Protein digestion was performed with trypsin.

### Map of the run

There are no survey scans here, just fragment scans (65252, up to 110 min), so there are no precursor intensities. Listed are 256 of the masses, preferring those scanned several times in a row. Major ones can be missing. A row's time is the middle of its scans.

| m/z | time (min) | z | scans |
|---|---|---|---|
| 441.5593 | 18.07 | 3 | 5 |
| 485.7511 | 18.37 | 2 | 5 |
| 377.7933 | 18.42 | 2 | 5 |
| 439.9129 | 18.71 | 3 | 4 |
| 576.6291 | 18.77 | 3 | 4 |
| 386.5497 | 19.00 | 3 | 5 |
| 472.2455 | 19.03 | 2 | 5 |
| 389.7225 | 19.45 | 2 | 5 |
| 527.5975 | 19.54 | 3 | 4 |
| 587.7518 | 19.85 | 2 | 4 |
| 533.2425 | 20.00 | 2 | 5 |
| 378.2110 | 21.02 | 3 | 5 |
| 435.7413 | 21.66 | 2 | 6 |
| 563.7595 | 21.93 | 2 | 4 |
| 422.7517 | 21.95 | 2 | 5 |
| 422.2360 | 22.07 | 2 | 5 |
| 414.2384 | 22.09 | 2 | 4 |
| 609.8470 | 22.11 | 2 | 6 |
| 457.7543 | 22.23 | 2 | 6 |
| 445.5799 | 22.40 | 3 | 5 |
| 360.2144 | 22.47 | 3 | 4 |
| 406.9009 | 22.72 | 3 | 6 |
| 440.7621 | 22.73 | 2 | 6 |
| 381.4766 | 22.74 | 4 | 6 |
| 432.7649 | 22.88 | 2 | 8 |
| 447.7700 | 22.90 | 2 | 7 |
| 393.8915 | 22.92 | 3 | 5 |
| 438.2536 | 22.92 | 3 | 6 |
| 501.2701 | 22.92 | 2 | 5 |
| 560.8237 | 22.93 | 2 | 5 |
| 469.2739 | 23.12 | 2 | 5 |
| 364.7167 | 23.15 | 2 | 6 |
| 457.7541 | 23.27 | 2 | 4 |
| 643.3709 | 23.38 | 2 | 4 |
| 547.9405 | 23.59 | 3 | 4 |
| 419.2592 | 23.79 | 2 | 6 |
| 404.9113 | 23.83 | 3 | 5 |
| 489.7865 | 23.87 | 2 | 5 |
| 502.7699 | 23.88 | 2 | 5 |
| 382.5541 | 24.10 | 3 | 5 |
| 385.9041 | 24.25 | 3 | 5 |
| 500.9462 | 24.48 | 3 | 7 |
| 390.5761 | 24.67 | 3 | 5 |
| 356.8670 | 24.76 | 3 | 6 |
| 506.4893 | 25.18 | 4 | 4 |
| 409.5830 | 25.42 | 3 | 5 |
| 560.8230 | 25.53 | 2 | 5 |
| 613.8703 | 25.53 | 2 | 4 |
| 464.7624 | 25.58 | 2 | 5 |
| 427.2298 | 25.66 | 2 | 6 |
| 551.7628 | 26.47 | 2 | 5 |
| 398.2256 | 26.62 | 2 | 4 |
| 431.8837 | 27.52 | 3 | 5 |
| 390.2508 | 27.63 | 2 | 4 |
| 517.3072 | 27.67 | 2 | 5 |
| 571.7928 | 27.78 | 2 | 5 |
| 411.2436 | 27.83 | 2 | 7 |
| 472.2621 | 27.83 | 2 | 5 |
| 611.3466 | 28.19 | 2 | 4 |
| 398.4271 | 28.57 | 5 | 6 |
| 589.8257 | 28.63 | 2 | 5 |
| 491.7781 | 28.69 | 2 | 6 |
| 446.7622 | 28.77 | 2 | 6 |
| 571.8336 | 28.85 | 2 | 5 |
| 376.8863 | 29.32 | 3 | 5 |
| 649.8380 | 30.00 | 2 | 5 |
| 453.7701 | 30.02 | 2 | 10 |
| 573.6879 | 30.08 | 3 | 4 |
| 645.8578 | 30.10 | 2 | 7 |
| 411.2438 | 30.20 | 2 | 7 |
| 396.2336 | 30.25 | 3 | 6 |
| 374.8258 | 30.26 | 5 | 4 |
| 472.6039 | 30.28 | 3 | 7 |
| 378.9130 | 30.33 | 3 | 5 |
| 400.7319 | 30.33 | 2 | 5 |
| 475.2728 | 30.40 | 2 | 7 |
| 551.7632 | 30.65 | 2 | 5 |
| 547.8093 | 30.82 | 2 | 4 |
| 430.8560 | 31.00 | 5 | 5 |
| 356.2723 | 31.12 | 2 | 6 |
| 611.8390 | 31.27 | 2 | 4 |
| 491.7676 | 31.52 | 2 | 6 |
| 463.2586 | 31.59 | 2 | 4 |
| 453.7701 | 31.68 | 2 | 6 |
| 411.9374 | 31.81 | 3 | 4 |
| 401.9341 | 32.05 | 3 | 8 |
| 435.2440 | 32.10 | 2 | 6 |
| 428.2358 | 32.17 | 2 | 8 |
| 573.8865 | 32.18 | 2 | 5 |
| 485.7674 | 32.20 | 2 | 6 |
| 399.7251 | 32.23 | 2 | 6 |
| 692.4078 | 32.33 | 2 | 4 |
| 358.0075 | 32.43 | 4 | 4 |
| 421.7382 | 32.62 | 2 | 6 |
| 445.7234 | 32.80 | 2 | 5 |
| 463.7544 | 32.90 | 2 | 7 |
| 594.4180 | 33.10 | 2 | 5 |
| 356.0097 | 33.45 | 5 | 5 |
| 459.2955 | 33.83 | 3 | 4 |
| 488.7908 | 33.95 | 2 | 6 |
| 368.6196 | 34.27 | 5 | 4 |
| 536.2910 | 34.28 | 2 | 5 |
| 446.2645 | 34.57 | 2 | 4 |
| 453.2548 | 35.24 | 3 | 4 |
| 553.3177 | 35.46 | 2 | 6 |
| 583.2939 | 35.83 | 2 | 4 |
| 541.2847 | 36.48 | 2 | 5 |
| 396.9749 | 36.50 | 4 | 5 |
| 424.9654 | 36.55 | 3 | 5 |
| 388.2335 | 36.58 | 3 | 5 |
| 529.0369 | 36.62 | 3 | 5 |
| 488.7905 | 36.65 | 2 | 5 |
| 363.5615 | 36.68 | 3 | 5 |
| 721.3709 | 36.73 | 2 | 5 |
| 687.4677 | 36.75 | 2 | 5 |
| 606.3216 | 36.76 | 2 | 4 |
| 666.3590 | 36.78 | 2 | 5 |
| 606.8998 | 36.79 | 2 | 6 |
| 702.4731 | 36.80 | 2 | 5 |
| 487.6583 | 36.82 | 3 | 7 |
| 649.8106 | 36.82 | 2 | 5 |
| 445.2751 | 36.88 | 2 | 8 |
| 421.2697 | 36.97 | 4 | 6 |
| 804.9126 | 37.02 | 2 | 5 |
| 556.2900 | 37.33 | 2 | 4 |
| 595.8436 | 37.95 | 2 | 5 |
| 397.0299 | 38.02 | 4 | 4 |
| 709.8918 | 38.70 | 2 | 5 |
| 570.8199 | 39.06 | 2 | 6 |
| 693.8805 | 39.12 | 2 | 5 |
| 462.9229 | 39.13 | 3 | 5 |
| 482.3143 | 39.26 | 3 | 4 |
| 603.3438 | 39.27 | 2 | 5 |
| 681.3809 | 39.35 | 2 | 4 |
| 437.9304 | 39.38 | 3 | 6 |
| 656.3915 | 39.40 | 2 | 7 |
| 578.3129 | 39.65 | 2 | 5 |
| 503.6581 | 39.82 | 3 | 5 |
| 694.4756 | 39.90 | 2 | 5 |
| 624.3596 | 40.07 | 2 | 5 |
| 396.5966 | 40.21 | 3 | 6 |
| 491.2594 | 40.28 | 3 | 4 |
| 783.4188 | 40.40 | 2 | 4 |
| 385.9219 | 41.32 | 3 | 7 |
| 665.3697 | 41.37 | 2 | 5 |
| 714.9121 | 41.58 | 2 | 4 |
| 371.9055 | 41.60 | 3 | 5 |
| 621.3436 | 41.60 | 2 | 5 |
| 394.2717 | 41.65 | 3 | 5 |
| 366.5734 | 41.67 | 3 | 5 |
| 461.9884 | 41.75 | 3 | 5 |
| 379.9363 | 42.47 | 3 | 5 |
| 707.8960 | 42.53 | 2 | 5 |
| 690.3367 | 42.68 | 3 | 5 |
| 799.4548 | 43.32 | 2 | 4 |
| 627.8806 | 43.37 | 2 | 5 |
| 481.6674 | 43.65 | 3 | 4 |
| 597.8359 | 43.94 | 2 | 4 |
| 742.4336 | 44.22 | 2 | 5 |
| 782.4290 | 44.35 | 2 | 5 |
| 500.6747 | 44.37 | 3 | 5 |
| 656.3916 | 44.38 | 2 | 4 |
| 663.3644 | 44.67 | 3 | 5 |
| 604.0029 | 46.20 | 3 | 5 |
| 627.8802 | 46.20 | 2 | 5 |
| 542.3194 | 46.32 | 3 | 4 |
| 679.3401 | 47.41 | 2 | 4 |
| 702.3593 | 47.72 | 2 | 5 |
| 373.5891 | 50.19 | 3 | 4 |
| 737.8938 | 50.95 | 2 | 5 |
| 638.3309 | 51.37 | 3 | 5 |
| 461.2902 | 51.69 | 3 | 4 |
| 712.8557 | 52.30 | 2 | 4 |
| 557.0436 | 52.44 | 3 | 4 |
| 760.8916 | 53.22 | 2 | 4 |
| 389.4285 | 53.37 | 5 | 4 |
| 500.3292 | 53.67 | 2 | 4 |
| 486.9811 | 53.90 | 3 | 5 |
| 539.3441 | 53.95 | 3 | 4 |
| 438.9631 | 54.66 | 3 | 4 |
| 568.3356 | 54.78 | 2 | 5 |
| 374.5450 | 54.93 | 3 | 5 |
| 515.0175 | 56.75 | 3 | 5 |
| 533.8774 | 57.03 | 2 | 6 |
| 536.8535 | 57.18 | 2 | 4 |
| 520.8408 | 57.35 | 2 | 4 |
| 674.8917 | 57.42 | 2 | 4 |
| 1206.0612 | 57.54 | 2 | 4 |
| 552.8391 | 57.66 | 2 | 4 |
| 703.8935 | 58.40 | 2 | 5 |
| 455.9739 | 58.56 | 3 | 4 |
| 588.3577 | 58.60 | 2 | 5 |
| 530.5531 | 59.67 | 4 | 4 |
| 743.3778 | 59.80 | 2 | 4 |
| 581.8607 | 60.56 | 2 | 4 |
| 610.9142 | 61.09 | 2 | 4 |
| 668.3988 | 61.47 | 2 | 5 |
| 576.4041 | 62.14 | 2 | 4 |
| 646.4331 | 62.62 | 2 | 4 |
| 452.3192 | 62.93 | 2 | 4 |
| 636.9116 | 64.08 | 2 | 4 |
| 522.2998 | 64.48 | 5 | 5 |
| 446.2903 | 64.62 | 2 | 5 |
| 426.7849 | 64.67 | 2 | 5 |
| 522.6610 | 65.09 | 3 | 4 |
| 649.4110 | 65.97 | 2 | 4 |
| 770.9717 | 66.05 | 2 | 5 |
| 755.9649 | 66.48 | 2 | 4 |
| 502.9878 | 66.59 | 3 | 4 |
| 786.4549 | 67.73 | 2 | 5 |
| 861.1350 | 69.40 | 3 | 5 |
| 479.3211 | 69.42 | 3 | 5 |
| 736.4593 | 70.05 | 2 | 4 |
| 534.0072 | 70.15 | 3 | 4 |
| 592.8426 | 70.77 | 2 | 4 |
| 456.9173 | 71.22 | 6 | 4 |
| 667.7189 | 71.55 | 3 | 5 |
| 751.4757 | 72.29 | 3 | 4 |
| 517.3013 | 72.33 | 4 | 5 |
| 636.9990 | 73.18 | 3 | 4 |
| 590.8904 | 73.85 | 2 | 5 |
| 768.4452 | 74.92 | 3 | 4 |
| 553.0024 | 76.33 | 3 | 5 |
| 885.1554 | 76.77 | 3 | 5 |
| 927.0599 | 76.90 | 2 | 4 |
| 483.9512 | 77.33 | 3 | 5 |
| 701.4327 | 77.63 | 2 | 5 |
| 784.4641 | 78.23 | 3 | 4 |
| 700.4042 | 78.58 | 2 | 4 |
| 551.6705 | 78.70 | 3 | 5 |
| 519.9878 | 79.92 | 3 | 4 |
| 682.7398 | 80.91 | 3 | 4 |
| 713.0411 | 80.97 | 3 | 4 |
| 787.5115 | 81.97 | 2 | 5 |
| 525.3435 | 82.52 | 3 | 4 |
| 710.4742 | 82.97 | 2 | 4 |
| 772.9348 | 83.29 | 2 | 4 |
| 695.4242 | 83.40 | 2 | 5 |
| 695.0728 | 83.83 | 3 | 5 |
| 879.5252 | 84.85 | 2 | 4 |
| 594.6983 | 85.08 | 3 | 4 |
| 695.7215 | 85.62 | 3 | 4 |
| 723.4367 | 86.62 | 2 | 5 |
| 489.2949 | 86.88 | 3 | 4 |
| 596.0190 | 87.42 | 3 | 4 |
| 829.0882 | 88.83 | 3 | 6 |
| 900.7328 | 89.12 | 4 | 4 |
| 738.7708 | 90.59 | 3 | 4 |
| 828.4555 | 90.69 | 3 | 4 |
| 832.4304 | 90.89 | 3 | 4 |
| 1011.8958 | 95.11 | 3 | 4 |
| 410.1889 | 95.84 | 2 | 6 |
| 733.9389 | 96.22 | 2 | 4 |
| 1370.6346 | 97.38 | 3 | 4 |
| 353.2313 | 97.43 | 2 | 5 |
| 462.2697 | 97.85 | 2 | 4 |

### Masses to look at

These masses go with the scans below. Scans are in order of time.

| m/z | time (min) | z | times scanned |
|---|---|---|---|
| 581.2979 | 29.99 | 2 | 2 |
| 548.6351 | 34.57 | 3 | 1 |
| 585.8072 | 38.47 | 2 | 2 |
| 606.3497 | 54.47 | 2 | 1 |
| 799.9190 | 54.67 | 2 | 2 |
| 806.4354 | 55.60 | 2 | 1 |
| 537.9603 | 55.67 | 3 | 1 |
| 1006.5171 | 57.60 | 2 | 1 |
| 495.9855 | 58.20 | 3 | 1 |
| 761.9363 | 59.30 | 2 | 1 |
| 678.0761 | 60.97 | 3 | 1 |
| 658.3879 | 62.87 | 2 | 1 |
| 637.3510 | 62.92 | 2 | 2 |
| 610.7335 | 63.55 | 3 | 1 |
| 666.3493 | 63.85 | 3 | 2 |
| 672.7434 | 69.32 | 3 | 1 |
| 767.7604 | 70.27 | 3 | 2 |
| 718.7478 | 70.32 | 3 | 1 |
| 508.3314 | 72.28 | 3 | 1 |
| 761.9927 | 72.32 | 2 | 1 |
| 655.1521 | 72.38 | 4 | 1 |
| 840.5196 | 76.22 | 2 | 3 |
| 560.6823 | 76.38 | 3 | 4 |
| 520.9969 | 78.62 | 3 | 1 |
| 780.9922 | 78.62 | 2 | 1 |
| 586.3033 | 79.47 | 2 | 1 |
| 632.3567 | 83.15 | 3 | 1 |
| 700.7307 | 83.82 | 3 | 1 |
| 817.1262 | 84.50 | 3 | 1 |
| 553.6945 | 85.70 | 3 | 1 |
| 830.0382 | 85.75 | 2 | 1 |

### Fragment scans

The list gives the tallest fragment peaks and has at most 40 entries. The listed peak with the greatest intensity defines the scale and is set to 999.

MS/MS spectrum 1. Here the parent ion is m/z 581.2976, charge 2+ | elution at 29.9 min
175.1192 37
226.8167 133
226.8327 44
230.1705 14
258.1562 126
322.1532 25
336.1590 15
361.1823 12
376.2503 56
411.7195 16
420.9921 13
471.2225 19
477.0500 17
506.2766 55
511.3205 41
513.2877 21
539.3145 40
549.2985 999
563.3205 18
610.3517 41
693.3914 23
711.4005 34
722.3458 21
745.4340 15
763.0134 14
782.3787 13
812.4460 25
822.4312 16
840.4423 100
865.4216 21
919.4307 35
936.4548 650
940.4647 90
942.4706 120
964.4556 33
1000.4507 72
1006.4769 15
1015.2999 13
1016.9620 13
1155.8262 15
Candidate: [TMTpro]-AYATEM[Oxidation]R
Confidence: highly likely
Fragment annotation: 175.1192 -> y1 | 258.1562 -> y2-64 | 322.1532 -> y2 | 376.2503 -> b1 | 511.3205 -> a2 | 539.3145 -> b2 | 549.2985 -> precursor-64^2 | 610.3517 -> b3 | 693.3914 -> b4-18 | 711.4005 -> b4 | 722.3458 -> y6-64 | 812.4460 -> a5 | 822.4312 -> b5-18 | 840.4423 -> b5

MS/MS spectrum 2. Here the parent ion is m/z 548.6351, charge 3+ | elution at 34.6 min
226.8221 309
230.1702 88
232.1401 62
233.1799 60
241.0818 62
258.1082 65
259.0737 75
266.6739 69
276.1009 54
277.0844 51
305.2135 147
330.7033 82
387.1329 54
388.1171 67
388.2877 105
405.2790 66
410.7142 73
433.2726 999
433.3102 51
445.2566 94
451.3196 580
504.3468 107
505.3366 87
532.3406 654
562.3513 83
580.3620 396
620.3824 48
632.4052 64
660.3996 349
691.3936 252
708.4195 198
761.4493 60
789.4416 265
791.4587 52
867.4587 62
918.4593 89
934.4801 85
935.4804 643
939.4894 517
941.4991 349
Candidate: [TMTpro]-QVQEM[Oxidation]QEK[TMTpro]
Confidence: almost certain
Fragment annotation: 258.1082 -> internal-QE | 259.0737 -> internal-EM[Oxidation]-18 | 276.1009 -> internal-M[Oxidation]Q | 277.0844 -> internal-EM[Oxidation] | 305.2135 -> intact tag | 405.2790 -> a1 | 433.2726 -> b1 | 433.3102 -> y1-18 | 451.3196 -> y1 | 504.3468 -> a2 | 532.3406 -> b2 | 562.3513 -> y2-18 | 580.3620 -> y2 | 632.4052 -> a3 | 660.3996 -> b3 | 691.3936 -> y3-17 | 708.4195 -> y3 | 761.4493 -> a4 | 789.4416 -> b4 | 791.4587 -> y4-64 | 918.4593 -> b5-18

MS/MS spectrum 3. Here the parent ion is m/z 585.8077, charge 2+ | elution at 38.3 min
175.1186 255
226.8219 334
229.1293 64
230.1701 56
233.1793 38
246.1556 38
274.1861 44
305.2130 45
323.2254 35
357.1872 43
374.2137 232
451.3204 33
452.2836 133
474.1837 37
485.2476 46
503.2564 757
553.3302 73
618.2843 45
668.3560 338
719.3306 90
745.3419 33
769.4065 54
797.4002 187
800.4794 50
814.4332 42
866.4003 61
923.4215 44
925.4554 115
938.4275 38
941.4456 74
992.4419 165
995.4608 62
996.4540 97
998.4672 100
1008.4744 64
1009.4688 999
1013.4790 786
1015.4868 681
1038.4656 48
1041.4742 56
Candidate: [TMTpro]-FTDEQAR
Confidence: almost certain
Fragment annotation: 175.1186 -> y1 | 229.1293 -> y2-17 | 246.1556 -> y2 | 305.2130 -> intact tag | 357.1872 -> y3-17 | 374.2137 -> y3 | 452.2836 -> b1 | 474.1837 -> internal-TDEQ | 485.2476 -> y4-18 | 503.2564 -> y4 | 553.3302 -> b2 | 618.2843 -> y5 | 668.3560 -> b3 | 719.3306 -> y6 | 769.4065 -> a4 | 797.4002 -> b4 | 925.4554 -> b5

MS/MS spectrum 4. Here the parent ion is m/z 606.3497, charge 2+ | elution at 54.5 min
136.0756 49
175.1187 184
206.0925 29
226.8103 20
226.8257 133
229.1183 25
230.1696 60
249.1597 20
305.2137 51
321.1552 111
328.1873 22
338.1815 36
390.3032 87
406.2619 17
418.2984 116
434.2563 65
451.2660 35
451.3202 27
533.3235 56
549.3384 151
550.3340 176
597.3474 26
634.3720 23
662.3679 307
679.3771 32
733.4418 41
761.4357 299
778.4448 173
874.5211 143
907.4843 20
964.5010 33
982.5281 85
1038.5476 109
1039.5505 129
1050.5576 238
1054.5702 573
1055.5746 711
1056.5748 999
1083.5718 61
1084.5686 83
Candidate: [TMTpro]-EVEVIYR
Confidence: almost certain
Fragment annotation: 136.0756 -> imm Y | 175.1187 -> y1 | 305.2137 -> intact tag | 321.1552 -> y2-17 | 328.1873 -> internal-VEV | 338.1815 -> y2 | 406.2619 -> a1 | 434.2563 -> b1 | 451.2660 -> y3 | 533.3235 -> b2 | 550.3340 -> y4 | 597.3474 -> precursor-18^2 | 634.3720 -> a3 | 662.3679 -> b3 | 679.3771 -> y5 | 733.4418 -> a4 | 761.4357 -> b4 | 778.4448 -> y6 | 874.5211 -> b5

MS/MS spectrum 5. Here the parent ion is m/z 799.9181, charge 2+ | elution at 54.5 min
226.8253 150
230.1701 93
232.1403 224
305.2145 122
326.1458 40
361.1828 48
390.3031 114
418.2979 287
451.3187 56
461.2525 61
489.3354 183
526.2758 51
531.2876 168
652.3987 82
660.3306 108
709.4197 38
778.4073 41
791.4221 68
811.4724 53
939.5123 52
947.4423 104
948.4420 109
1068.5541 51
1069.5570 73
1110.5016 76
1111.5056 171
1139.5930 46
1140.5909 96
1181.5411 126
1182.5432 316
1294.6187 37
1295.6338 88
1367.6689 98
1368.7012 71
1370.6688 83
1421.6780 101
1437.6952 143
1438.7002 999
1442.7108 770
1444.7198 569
Candidate: [TMTpro]-LAYGTEEAVEGR
Confidence: almost certain
Fragment annotation: 232.1403 -> y2 | 305.2145 -> intact tag | 361.1828 -> y3 | 390.3031 -> a1 | 418.2979 -> b1 | 489.3354 -> b2 | 531.2876 -> y5 | 652.3987 -> b3 | 660.3306 -> y6 | 709.4197 -> b4 | 939.5123 -> b6 | 947.4423 -> y9 | 948.4420 -> y9 M+1 | 1068.5541 -> b7 | 1110.5016 -> y10 | 1139.5930 -> b8 | 1181.5411 -> y11

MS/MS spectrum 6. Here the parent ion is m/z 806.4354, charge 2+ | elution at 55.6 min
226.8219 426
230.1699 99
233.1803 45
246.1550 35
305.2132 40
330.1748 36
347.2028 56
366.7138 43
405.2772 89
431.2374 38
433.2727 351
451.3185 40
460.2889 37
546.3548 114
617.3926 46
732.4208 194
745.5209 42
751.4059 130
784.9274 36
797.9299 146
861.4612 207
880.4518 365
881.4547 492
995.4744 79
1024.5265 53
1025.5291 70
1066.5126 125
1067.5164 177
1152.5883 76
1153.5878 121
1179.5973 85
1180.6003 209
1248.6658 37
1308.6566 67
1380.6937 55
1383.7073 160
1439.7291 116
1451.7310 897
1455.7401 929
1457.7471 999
Candidate: [TMTpro]-QIADEYQLTAR
Confidence: almost certain
Fragment annotation: 246.1550 -> y2 | 305.2132 -> intact tag | 330.1748 -> y3-17 | 347.2028 -> y3 | 405.2772 -> a1 | 433.2727 -> b1 | 460.2889 -> y4 | 546.3548 -> b2 | 617.3926 -> b3 | 732.4208 -> b4 | 751.4059 -> y6 | 797.9299 -> precursor-17^2 | 861.4612 -> b5 | 880.4518 -> y7 | 995.4744 -> y8 | 1024.5265 -> b6 | 1066.5126 -> y9 | 1152.5883 -> b7 | 1179.5973 -> y10

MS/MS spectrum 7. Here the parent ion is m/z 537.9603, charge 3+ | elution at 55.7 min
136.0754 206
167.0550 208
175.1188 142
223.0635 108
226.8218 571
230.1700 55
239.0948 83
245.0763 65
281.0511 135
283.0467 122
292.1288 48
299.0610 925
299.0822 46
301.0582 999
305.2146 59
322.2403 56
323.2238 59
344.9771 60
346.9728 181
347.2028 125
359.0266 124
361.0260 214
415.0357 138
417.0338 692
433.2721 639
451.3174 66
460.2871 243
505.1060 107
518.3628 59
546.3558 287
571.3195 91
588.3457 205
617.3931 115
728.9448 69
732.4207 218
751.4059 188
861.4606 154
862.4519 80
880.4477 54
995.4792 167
Same neutral mass as scan 6, in a different charge state and at about the same time. The peaks in common include that scan's b3, b4, b5, y3, y4, y6, y7 and y8.
Candidate: [TMTpro]-QIADEYQLTAR
Confidence: almost certain
Fragment annotation: 136.0754 -> imm Y | 175.1188 -> y1 | 305.2146 -> intact tag | 347.2028 -> y3 | 433.2721 -> b1 | 460.2871 -> y4 | 518.3628 -> a2 | 546.3558 -> b2 | 571.3195 -> y5-17 | 588.3457 -> y5 | 617.3931 -> b3 | 732.4207 -> b4 | 751.4059 -> y6 | 861.4606 -> b5 | 880.4477 -> y7 | 995.4792 -> y8

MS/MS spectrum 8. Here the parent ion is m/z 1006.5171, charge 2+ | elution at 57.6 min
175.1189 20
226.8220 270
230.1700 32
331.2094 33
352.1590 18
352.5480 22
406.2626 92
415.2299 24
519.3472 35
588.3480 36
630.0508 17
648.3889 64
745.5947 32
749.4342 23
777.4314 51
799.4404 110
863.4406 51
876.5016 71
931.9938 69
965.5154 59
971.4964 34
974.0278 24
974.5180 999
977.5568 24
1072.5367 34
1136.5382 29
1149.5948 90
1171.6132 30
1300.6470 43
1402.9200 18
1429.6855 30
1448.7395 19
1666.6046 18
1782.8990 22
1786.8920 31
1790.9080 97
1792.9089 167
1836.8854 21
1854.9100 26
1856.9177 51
Candidate: [TMTpro]-TLEEVTGDQM[Oxidation]GVTGVR
Confidence: almost certain
Fragment annotation: 175.1189 -> y1 | 331.2094 -> y3 | 406.2626 -> b1 | 415.2299 -> y4-17 | 519.3472 -> b2 | 588.3480 -> y6 | 648.3889 -> b3 | 749.4342 -> a4 | 777.4314 -> b4 | 799.4404 -> y8-64 | 863.4406 -> y8 | 876.5016 -> b5 | 971.4964 -> y10-64 | 974.5180 -> precursor-64^2 | 977.5568 -> b6 | 1072.5367 -> y11-64 | 1136.5382 -> y11 | 1149.5948 -> b8 | 1171.6132 -> y12-64 | 1300.6470 -> y13-64 | 1429.6855 -> y14-64

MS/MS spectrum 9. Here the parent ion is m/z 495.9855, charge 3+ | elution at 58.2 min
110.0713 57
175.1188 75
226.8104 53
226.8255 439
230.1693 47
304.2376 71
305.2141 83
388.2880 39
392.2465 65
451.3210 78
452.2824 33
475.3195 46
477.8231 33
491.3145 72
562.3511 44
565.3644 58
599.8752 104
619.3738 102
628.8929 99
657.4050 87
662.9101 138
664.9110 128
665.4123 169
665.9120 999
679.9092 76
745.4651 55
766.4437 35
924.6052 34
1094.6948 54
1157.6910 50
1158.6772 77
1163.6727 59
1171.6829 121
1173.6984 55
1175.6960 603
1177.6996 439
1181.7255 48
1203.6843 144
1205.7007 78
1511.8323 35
Candidate: [TMTpro]-SVAGFK[TMTpro]IR
Confidence: highly likely
Fragment annotation: 175.1188 -> y1 | 305.2141 -> intact tag | 392.2465 -> b1 | 491.3145 -> b2 | 562.3511 -> b3 | 599.8752 -> b6^2 | 619.3738 -> b4 | 766.4437 -> b5 | 1094.6948 -> y7 | 1181.7255 -> b6-17

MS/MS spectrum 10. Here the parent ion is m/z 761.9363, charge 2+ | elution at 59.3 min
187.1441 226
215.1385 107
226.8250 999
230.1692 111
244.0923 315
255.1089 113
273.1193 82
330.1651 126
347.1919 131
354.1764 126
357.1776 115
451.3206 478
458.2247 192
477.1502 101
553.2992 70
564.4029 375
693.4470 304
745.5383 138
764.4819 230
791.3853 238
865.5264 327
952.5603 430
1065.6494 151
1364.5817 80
Candidate: TIDQLSTAELK[TMTpro]
Confidence: almost certain
Fragment annotation: 187.1441 -> a2 | 215.1385 -> b2 | 244.0923 -> internal-DQ | 330.1651 -> b3 | 357.1776 -> internal-IDQ | 451.3206 -> y1 | 458.2247 -> b4 | 553.2992 -> b5-18 | 564.4029 -> y2 | 693.4470 -> y3 | 764.4819 -> y4 | 865.5264 -> y5 | 952.5603 -> y6 | 1065.6494 -> y7

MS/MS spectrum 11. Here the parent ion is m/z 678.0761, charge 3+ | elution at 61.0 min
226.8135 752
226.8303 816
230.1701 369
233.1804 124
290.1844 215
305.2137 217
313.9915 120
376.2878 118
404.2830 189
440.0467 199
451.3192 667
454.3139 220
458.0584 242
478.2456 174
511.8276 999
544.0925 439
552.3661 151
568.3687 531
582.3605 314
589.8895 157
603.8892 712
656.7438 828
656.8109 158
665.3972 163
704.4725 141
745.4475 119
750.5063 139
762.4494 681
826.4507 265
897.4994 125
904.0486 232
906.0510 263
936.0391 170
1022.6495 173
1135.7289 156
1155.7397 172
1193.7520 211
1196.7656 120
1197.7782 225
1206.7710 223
Candidate: [TMTpro]-K[TMTpro]AVDLAPM[Oxidation]MK[TMTpro]
Confidence: highly likely
Fragment annotation: 305.2137 -> intact tag | 451.3192 -> y1 | 454.3139 -> b3^2 | 511.8276 -> b4^2 | 568.3687 -> b5^2 | 582.3605 -> y2 | 603.8892 -> b6^2 | 656.7438 -> precursor-64^3 | 665.3972 -> y3-64 | 762.4494 -> y4-64 | 826.4507 -> y4 | 1022.6495 -> b4 | 1135.7289 -> b5 | 1206.7710 -> b6

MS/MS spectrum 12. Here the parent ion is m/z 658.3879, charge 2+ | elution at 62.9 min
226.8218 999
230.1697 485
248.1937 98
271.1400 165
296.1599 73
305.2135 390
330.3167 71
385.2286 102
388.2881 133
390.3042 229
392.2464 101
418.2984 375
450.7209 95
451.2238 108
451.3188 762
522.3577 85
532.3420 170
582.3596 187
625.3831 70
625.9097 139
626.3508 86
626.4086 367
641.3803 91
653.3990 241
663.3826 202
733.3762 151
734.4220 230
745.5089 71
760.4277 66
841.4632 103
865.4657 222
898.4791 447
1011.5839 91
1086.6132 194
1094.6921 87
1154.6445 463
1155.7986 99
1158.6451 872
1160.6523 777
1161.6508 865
Candidate: [TMTpro]-LGGMAMK[TMTpro]
Confidence: almost certain
Fragment annotation: 305.2135 -> intact tag | 390.3042 -> a1 | 418.2984 -> b1 | 451.3188 -> y1 | 532.3420 -> b3 | 582.3596 -> y2 | 653.3990 -> y3 | 663.3826 -> b4 | 734.4220 -> b5 | 841.4632 -> y5 | 865.4657 -> b6 | 898.4791 -> y6

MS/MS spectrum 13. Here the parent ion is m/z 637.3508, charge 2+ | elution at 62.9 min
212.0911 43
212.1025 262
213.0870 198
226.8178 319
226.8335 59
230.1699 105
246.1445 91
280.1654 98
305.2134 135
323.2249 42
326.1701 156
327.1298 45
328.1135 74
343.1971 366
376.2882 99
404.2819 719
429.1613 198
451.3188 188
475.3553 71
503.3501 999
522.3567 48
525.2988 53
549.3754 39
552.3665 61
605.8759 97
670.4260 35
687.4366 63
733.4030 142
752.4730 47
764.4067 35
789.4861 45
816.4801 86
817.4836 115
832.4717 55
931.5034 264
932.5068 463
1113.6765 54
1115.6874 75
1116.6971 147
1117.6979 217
Candidate: [TMTpro]-VVPSEDPNL
Confidence: almost certain
Fragment annotation: 212.1025 -> internal-PN | 213.0870 -> internal-DP | 246.1445 -> y2 | 305.2134 -> intact tag | 326.1701 -> y3-17 | 327.1298 -> internal-DPN | 343.1971 -> y3 | 376.2882 -> a1 | 404.2819 -> b1 | 429.1613 -> internal-PSED | 475.3553 -> a2 | 503.3501 -> b2 | 687.4366 -> b4 | 816.4801 -> b5 | 931.5034 -> b6

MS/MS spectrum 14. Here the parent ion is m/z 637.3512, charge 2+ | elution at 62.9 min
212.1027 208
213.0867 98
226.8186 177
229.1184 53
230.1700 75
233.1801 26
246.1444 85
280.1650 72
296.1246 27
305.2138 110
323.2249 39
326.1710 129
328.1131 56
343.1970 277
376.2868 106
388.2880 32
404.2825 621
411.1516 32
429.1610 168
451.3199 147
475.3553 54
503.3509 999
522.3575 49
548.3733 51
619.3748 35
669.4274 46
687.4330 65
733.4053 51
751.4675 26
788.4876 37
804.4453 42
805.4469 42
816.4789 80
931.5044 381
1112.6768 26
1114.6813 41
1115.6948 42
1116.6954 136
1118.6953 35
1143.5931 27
Same precursor as scan 13 and at about the same time. Shared peaks include scan 13's b1, b2, b4, b5, b6, y2 and y3.
Candidate: [TMTpro]-VVPSEDPNL
Confidence: almost certain
Fragment annotation: 212.1027 -> internal-PN | 213.0867 -> internal-DP | 229.1184 -> y2-17 | 246.1444 -> y2 | 305.2138 -> intact tag | 326.1710 -> y3-17 | 343.1970 -> y3 | 376.2868 -> a1 | 404.2825 -> b1 | 429.1610 -> internal-PSED | 475.3553 -> a2 | 503.3509 -> b2 | 669.4274 -> b4-18 | 687.4330 -> b4 | 788.4876 -> a5 | 816.4789 -> b5 | 931.5044 -> b6

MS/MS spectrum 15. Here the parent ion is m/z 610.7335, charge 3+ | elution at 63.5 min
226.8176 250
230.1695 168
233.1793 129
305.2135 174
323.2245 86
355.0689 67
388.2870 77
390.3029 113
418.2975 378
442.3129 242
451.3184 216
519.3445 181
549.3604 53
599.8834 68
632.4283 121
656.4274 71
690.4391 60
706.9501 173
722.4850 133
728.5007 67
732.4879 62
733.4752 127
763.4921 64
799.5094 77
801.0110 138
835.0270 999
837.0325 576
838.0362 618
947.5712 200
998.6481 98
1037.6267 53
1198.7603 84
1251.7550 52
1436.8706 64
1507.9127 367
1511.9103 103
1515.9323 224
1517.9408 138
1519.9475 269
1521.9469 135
Candidate: [TMTpro]-LTITVDK[TMTpro]K[TMTpro]
Confidence: almost certain
Fragment annotation: 305.2135 -> intact tag | 390.3029 -> a1 | 418.2975 -> b1 | 442.3129 -> y2^2 | 451.3184 -> y1 | 519.3445 -> b2 | 549.3604 -> y4^2 | 599.8834 -> y5^2 | 632.4283 -> b3 | 656.4274 -> y6^2 | 690.4391 -> b7^2 | 706.9501 -> y7^2 | 733.4752 -> b4 | 947.5712 -> b6 | 998.6481 -> y3 | 1198.7603 -> y5

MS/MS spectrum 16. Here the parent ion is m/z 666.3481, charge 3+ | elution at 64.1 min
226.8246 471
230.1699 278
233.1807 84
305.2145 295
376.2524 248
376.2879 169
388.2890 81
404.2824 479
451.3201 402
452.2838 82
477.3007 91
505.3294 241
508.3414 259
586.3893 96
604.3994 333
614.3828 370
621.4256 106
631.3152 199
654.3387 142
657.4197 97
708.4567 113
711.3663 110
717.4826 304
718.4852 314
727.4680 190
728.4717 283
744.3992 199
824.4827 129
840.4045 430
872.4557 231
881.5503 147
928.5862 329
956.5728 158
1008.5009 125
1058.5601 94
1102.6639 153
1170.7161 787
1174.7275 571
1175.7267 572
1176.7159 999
Candidate: [TMTpro]-FSDGEVSVQINENVR
Confidence: highly likely
Fragment annotation: 305.2145 -> intact tag | 452.2838 -> b1 | 631.3152 -> y5 | 654.3387 -> b3 | 711.3663 -> b4 | 744.3992 -> y6 | 840.4045 -> b5 | 872.4557 -> y7 | 1008.5009 -> b7-18 | 1058.5601 -> y9
Looks chimeric with: [TMTpro]-ATFSLGK[TMTpro], 2+, precursor 666.41. Ions: 451.3201 -> y1 | 477.3007 -> b2 | 508.3414 -> y2 | 621.4256 -> y3 | 708.4567 -> y4 | 824.4827 -> b5 | 956.5728 -> y6

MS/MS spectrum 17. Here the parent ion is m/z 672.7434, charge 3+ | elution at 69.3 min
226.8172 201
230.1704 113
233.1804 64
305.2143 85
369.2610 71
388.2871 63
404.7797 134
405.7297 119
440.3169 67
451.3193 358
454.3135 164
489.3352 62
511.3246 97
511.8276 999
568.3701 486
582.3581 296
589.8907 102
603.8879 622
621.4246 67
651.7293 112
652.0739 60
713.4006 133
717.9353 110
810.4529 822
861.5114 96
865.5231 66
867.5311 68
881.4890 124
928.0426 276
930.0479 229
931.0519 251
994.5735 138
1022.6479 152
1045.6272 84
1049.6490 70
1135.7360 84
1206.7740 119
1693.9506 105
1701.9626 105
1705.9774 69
Against scan 11, the neutral mass is about 16.00 Da lighter. Shared peaks include scan 11's b4, b4^2, b5, b5^2, b6, b6^2, y1 and y2. Moved by the same mass: scan 11's y4 to 810.4529.
Candidate: [TMTpro]-K[TMTpro]AVDLAPMMK[TMTpro]
Confidence: almost certain
Fragment annotation: 305.2143 -> intact tag | 369.2610 -> b1^2 | 404.7797 -> b2^2 | 405.7297 -> y4^2 | 451.3193 -> y1 | 454.3135 -> b3^2 | 511.8276 -> b4^2 | 568.3701 -> b5^2 | 582.3581 -> y2 | 603.8879 -> b6^2 | 713.4006 -> y3 | 717.9353 -> b8^2 | 810.4529 -> y4 | 881.4890 -> y5 | 994.5735 -> y6 | 1022.6479 -> b4 | 1135.7360 -> b5 | 1206.7740 -> b6

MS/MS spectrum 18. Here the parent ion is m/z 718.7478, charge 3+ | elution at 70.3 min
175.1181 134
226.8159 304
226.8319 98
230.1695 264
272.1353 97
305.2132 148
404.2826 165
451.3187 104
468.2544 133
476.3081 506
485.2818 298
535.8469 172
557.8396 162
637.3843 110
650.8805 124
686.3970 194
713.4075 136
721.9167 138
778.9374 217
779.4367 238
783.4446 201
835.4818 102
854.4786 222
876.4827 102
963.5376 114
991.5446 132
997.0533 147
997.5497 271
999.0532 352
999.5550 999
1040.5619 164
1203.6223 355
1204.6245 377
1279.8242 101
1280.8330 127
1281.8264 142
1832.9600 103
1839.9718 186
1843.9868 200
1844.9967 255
Candidate: [TMTpro]-VK[TMTpro]DYWAANLPVNR
Confidence: almost certain
Fragment annotation: 175.1181 -> y1 | 272.1353 -> y2-17 | 305.2132 -> intact tag | 404.2826 -> b1 | 468.2544 -> y4-17 | 476.3081 -> b3^2 | 485.2818 -> y4 | 557.8396 -> b4^2 | 650.8805 -> b5^2 | 686.3970 -> b6^2 | 713.4075 -> b7-17^2 | 721.9167 -> b7^2 | 778.9374 -> b8^2 | 779.4367 -> b8^2 M+1 | 783.4446 -> y7 | 835.4818 -> b9^2 | 854.4786 -> y8 | 1040.5619 -> y9 | 1203.6223 -> y10 | 1204.6245 -> y10 M+1

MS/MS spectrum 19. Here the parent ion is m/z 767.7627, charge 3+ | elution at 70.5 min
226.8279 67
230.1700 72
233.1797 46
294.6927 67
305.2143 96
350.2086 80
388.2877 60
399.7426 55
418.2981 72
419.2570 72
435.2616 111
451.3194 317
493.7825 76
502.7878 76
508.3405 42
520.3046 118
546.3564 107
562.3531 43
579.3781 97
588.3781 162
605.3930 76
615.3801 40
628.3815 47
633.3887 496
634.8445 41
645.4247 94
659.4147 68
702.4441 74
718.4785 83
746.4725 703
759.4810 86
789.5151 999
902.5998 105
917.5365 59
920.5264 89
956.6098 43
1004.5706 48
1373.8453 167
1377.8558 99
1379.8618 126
Candidate: [TMTpro]-LQVGSQSYTIFNAHK[TMTpro]
Confidence: almost certain
Fragment annotation: 294.6927 -> y2^2 | 305.2143 -> intact tag | 418.2981 -> b1 | 451.3194 -> y1 | 546.3564 -> b2 | 588.3781 -> y2 | 645.4247 -> b3 | 659.4147 -> y3 | 702.4441 -> b4 | 917.5365 -> b6 | 920.5264 -> y5 | 1004.5706 -> b7

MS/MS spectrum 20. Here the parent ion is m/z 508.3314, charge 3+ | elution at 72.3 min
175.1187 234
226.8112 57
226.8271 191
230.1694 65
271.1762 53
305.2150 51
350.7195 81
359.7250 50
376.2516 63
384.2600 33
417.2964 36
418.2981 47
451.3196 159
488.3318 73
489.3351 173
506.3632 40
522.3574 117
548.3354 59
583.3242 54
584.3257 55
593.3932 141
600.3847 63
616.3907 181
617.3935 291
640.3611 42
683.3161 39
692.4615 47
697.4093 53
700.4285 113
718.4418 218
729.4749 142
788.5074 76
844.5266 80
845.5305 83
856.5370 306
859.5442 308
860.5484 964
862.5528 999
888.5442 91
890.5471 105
Candidate: [TMTpro]-ALQTLVAAK[TMTpro]
Confidence: almost certain
Fragment annotation: 305.2150 -> intact tag | 376.2516 -> b1 | 451.3196 -> y1 | 489.3351 -> b2 | 522.3574 -> y2 | 593.3932 -> y3 | 617.3935 -> b3 | 692.4615 -> y4 | 700.4285 -> b4-18 | 718.4418 -> b4

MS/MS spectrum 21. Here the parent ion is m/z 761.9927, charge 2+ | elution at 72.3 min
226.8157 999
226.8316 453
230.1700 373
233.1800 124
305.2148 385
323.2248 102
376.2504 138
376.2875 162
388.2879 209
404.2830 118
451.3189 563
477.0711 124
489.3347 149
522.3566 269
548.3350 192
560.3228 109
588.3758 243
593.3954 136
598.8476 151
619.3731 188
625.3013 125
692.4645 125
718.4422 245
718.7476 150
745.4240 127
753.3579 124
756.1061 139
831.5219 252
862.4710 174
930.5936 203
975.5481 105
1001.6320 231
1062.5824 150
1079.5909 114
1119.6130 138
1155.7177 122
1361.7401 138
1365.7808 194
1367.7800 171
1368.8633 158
Same neutral mass as scan 20, in a different charge state and at about the same time. Shared peaks include scan 20's b1, b2, b4, y1, y2, y3 and y4.
Candidate: [TMTpro]-ALQTLVAAK[TMTpro]
Confidence: almost certain
Fragment annotation: 305.2148 -> intact tag | 376.2504 -> b1 | 451.3189 -> y1 | 489.3347 -> b2 | 522.3566 -> y2 | 593.3954 -> y3 | 692.4645 -> y4 | 718.4422 -> b4 | 831.5219 -> b5 | 930.5936 -> b6 | 1001.6320 -> b7

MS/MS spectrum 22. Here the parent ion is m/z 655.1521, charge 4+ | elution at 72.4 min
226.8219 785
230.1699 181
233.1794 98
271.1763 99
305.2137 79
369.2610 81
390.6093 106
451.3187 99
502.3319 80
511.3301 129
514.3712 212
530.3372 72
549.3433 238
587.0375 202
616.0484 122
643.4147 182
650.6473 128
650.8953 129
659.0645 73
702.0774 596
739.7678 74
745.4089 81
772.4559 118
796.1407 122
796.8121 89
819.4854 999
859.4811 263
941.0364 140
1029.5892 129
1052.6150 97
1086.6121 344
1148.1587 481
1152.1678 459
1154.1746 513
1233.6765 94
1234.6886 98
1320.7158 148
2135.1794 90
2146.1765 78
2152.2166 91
Candidate: [TMTpro]-K[TMTpro]K[TMTpro]QSFGGLSEEILLR
Confidence: almost certain
Fragment annotation: 271.1763 -> y2-17 | 305.2137 -> intact tag | 369.2610 -> b1^2 | 390.6093 -> b2^3 | 511.3301 -> b5^3 | 514.3712 -> y4 | 530.3372 -> b6^3 | 549.3433 -> b7^3 | 587.0375 -> b8^3 | 616.0484 -> b9^3 | 643.4147 -> y5 | 650.6473 -> precursor-18^4 | 650.8953 -> precursor-17^4 | 659.0645 -> b10^3 | 702.0774 -> b11^3 | 739.7678 -> b12^3 | 772.4559 -> y6 | 859.4811 -> y7 | 941.0364 -> y14^2 | 1029.5892 -> y9 | 1052.6150 -> b11^2 | 1086.6121 -> y10 | 1233.6765 -> y11 | 1234.6886 -> y11 M+1 | 1320.7158 -> y12

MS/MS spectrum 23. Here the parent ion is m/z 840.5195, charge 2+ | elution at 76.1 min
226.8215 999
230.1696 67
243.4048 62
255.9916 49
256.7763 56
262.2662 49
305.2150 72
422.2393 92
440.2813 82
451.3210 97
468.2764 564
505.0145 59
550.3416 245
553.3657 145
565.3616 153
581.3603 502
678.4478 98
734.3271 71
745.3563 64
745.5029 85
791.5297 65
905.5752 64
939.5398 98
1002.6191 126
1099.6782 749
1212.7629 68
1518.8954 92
Candidate: [TMTpro]-YIPPNLLNK[TMTpro]
Confidence: almost certain
Fragment annotation: 305.2150 -> intact tag | 422.2393 -> internal-IPPN | 440.2813 -> a1 | 451.3210 -> y1 | 468.2764 -> b1 | 550.3416 -> y7^2 | 553.3657 -> a2 | 565.3616 -> y2 | 581.3603 -> b2 | 678.4478 -> y3 | 791.5297 -> y4 | 905.5752 -> y5 | 1002.6191 -> y6 | 1099.6782 -> y7 | 1212.7629 -> y8

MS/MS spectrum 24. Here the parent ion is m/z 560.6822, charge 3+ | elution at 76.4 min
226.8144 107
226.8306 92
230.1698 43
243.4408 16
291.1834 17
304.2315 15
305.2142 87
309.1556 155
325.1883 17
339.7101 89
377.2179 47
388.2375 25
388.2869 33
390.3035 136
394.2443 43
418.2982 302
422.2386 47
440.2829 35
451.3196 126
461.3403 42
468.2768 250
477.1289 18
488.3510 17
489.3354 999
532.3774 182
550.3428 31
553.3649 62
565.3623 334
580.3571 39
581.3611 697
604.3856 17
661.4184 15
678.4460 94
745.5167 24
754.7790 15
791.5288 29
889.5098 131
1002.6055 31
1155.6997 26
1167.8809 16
Same neutral mass as scan 23, in a different charge state and at about the same time. Shared peaks include that scan's b1, b2, y1, y2, y3, y4 and y7^2.
Candidate: [TMTpro]-YIPPNLLNK[TMTpro]
Confidence: almost certain
Fragment annotation: 305.2142 -> intact tag | 309.1556 -> internal-PPN | 325.1883 -> internal-PNL | 422.2386 -> internal-IPPN | 440.2829 -> a1 | 451.3196 -> y1 | 468.2768 -> b1 | 550.3428 -> y7^2 | 553.3649 -> a2 | 565.3623 -> y2 | 581.3611 -> b2 | 661.4184 -> y3-17 | 678.4460 -> y3 | 791.5288 -> y4 | 889.5098 -> b5

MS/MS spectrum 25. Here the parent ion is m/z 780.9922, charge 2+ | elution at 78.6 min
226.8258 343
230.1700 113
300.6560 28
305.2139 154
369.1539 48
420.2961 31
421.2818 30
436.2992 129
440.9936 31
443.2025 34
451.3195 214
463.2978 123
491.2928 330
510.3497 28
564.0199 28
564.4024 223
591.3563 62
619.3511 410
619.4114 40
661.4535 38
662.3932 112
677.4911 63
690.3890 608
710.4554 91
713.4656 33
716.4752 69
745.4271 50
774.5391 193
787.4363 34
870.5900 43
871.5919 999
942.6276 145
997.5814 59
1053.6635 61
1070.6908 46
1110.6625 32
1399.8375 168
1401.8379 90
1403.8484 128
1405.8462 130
Candidate: [TMTpro]-WQAPPILK[TMTpro]
Confidence: almost certain
Fragment annotation: 305.2139 -> intact tag | 421.2818 -> internal-PPIL | 436.2992 -> y5^2 | 451.3195 -> y1 | 463.2978 -> a1 | 491.2928 -> b1 | 564.4024 -> y2 | 591.3563 -> a2 | 619.3511 -> b2 | 662.3932 -> a3 | 677.4911 -> y3 | 690.3890 -> b3 | 774.5391 -> y4 | 787.4363 -> b4 | 871.5919 -> y5 | 942.6276 -> y6 | 997.5814 -> b6 | 1053.6635 -> y7-17 | 1070.6908 -> y7 | 1110.6625 -> b7

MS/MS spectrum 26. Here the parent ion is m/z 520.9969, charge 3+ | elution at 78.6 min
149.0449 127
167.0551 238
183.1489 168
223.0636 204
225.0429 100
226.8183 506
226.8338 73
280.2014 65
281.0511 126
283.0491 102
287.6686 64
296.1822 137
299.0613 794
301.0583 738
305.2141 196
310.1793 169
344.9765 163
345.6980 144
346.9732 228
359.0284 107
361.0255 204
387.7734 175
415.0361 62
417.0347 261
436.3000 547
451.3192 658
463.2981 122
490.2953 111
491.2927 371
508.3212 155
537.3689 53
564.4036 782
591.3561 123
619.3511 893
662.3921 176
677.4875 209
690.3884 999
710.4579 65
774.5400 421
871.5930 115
The same neutral mass as scan 25, at another charge and at about the same time. Recurring here: scan 25's b2, b3, y1, y2, y3, y4, y5 and y5^2.
Candidate: [TMTpro]-WQAPPILK[TMTpro]
Confidence: almost certain
Fragment annotation: 305.2141 -> intact tag | 387.7734 -> y4^2 | 436.3000 -> y5^2 | 451.3192 -> y1 | 463.2981 -> a1 | 491.2927 -> b1 | 564.4036 -> y2 | 591.3561 -> a2 | 619.3511 -> b2 | 662.3921 -> a3 | 677.4875 -> y3 | 690.3884 -> b3 | 774.5400 -> y4 | 871.5930 -> y5

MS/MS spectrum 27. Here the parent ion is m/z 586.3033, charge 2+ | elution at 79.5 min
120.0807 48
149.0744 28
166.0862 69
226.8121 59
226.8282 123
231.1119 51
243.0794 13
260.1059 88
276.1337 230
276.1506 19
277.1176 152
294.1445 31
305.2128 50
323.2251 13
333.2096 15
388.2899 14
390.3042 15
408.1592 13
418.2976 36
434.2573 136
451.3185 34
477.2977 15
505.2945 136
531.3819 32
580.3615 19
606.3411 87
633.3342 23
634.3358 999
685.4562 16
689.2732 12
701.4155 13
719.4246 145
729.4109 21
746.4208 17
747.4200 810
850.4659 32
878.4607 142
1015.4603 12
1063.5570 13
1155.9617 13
Candidate: [TMTpro]-EAELMQF
Confidence: almost certain
Fragment annotation: 120.0807 -> imm F | 166.0862 -> y1 | 260.1059 -> internal-MQ | 276.1337 -> y2-18 | 277.1176 -> y2-17 | 294.1445 -> y2 | 305.2128 -> intact tag | 408.1592 -> y3-17 | 434.2573 -> b1 | 477.2977 -> a2 | 505.2945 -> b2 | 606.3411 -> a3 | 634.3358 -> b3 | 719.4246 -> a4 | 729.4109 -> b4-18 | 747.4200 -> b4 | 850.4659 -> a5 | 878.4607 -> b5

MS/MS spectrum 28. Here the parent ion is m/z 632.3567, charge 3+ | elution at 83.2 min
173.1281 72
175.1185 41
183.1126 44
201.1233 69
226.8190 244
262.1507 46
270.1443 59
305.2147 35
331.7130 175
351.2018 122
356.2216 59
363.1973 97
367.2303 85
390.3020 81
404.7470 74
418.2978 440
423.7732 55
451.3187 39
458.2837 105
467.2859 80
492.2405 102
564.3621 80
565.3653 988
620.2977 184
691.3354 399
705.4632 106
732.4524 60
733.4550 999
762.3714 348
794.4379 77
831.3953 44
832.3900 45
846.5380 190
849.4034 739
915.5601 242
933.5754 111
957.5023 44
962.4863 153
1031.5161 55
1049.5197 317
Candidate: [TMTpro]-IFPAISLSAAQETSR
Confidence: almost certain
Fragment annotation: 173.1281 -> internal-IS-28 | 175.1185 -> y1 | 183.1126 -> internal-IS-18 | 201.1233 -> internal-IS | 262.1507 -> y2 | 305.2147 -> intact tag | 363.1973 -> y3 | 390.3020 -> a1 | 418.2978 -> b1 | 492.2405 -> y4 | 565.3653 -> b2 | 620.2977 -> y5 | 691.3354 -> y6 | 705.4632 -> a4 | 733.4550 -> b4 | 762.3714 -> y7 | 831.3953 -> y8-18 | 846.5380 -> b5 | 849.4034 -> y8 | 915.5601 -> b6-18 | 933.5754 -> b6 | 962.4863 -> y9 | 1031.5161 -> y10-18 | 1049.5197 -> y10

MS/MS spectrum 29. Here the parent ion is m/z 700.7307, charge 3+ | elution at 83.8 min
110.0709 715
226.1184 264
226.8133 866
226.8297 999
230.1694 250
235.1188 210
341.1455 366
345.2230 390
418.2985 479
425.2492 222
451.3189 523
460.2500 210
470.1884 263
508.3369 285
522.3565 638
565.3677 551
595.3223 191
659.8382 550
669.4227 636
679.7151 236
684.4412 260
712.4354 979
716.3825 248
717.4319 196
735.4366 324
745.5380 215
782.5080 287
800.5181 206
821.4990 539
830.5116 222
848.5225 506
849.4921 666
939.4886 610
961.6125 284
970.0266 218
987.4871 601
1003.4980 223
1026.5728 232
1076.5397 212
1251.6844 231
Candidate: [TMTpro]-LFFHPQDELFAK[TMTpro]
Confidence: almost certain
Fragment annotation: 110.0709 -> imm H | 226.1184 -> internal-PQ | 235.1188 -> internal-HP | 341.1455 -> internal-PQD | 418.2985 -> b1 | 425.2492 -> b4^2 | 451.3189 -> y1 | 470.1884 -> internal-PQDE | 522.3565 -> y2 | 565.3677 -> b2 | 595.3223 -> b7^2 | 659.8382 -> b8^2 | 669.4227 -> y3 | 684.4412 -> a3 | 712.4354 -> b3 | 716.3825 -> b9^2 | 782.5080 -> y4 | 821.4990 -> a4 | 849.4921 -> b4 | 1026.5728 -> y6 | 1251.6844 -> y8
Looks chimeric with: [TMTpro]-MVVTLIHPIAM[Oxidation]DDGLR, 3+, precursor 701.05. Ions: 345.2230 -> y3 | 460.2500 -> y4 | 735.4366 -> b4 | 848.5225 -> b5

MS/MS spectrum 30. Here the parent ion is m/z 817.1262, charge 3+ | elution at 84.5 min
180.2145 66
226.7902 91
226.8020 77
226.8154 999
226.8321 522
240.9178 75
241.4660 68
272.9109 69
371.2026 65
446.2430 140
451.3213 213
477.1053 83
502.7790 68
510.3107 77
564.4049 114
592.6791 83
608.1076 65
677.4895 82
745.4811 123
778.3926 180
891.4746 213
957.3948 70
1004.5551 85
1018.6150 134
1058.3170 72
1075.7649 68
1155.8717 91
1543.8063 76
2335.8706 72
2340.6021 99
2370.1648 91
Candidate: [TMTpro]-ASEGELLAQVEPEDLIK[TMTpro]
Confidence: highly likely
Fragment annotation: 451.3213 -> y1 | 564.4049 -> y2 | 677.4895 -> y3 | 778.3926 -> b5 | 891.4746 -> b6 | 1004.5551 -> b7 | 1018.6150 -> y6

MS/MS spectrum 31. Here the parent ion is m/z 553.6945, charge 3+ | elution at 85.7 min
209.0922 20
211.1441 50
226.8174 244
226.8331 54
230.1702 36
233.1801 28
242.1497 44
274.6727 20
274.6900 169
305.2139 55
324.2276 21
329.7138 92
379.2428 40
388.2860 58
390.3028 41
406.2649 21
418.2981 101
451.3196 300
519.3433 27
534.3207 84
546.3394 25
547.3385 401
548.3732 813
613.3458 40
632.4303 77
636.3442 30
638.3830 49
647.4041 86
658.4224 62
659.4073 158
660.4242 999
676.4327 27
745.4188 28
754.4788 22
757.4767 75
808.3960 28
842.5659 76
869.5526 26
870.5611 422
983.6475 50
Candidate: [TMTpro]-LELPLIQPK[TMTpro]
Confidence: almost certain
Fragment annotation: 211.1441 -> internal-LP | 242.1497 -> internal-IQ | 274.6900 -> y2^2 | 305.2139 -> intact tag | 324.2276 -> internal-LPL | 390.3028 -> a1 | 418.2981 -> b1 | 451.3196 -> y1 | 519.3433 -> a2 | 547.3385 -> b2 | 548.3732 -> y2 | 632.4303 -> a3 | 658.4224 -> y3-18 | 659.4073 -> y3-17 | 660.4242 -> b3 | 676.4327 -> y3 | 757.4767 -> b4 | 842.5659 -> a5 | 870.5611 -> b5 | 983.6475 -> b6

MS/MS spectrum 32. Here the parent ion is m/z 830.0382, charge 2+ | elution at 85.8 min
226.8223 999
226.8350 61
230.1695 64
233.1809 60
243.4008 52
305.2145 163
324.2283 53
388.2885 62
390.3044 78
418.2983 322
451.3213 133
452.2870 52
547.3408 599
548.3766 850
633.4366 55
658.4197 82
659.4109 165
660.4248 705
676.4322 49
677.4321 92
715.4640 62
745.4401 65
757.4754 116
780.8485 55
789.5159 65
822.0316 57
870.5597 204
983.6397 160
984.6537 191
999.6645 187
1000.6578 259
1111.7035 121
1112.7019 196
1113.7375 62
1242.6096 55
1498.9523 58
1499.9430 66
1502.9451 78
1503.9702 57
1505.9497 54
Same neutral mass as scan 31, at another charge and at about the same time. The peaks in common include scan 31's b2, b3, b4, b5, b6, y1, y2 and y3.
Candidate: [TMTpro]-LELPLIQPK[TMTpro]
Confidence: almost certain
Fragment annotation: 305.2145 -> intact tag | 324.2283 -> internal-LPL | 390.3044 -> a1 | 418.2983 -> b1 | 451.3213 -> y1 | 452.2870 -> internal-PLIQ | 547.3408 -> b2 | 548.3766 -> y2 | 658.4197 -> y3-18 | 659.4109 -> y3-17 | 660.4248 -> b3 | 676.4322 -> y3 | 757.4754 -> b4 | 789.5159 -> y4 | 870.5597 -> b5 | 983.6397 -> b6 | 999.6645 -> y6 | 1111.7035 -> b7

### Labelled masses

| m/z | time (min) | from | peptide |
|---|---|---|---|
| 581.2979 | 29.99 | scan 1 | [TMTpro]-AYATEM[Oxidation]R |
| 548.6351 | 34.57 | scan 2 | [TMTpro]-QVQEM[Oxidation]QEK[TMTpro] |
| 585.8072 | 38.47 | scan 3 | [TMTpro]-FTDEQAR |
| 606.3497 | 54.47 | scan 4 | [TMTpro]-EVEVIYR |
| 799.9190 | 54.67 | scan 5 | [TMTpro]-LAYGTEEAVEGR |
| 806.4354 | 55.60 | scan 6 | [TMTpro]-QIADEYQLTAR |
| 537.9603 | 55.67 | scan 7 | [TMTpro]-QIADEYQLTAR |
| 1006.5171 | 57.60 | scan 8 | [TMTpro]-TLEEVTGDQM[Oxidation]GVTGVR |
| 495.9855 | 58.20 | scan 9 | [TMTpro]-SVAGFK[TMTpro]IR |
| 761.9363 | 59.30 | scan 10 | TIDQLSTAELK[TMTpro] |
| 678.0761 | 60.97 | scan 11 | [TMTpro]-K[TMTpro]AVDLAPM[Oxidation]MK[TMTpro] |
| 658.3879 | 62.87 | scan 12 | [TMTpro]-LGGMAMK[TMTpro] |
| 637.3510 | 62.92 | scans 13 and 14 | [TMTpro]-VVPSEDPNL |
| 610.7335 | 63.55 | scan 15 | [TMTpro]-LTITVDK[TMTpro]K[TMTpro] |
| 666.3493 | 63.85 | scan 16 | [TMTpro]-FSDGEVSVQINENVR |
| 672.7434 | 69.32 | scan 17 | [TMTpro]-K[TMTpro]AVDLAPMMK[TMTpro] |
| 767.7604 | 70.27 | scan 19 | [TMTpro]-LQVGSQSYTIFNAHK[TMTpro] |
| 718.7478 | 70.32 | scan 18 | [TMTpro]-VK[TMTpro]DYWAANLPVNR |
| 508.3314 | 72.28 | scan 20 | [TMTpro]-ALQTLVAAK[TMTpro] |
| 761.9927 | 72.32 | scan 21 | [TMTpro]-ALQTLVAAK[TMTpro] |
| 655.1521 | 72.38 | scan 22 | [TMTpro]-K[TMTpro]K[TMTpro]QSFGGLSEEILLR |
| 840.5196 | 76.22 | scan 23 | [TMTpro]-YIPPNLLNK[TMTpro] |
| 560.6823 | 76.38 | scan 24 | [TMTpro]-YIPPNLLNK[TMTpro] |
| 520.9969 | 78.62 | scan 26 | [TMTpro]-WQAPPILK[TMTpro] |
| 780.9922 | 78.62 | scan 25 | [TMTpro]-WQAPPILK[TMTpro] |
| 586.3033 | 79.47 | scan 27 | [TMTpro]-EAELMQF |
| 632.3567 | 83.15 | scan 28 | [TMTpro]-IFPAISLSAAQETSR |
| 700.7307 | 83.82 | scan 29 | [TMTpro]-LFFHPQDELFAK[TMTpro] |
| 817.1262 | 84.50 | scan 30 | [TMTpro]-ASEGELLAQVEPEDLIK[TMTpro] |
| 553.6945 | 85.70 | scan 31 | [TMTpro]-LELPLIQPK[TMTpro] |
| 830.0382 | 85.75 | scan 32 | [TMTpro]-LELPLIQPK[TMTpro] |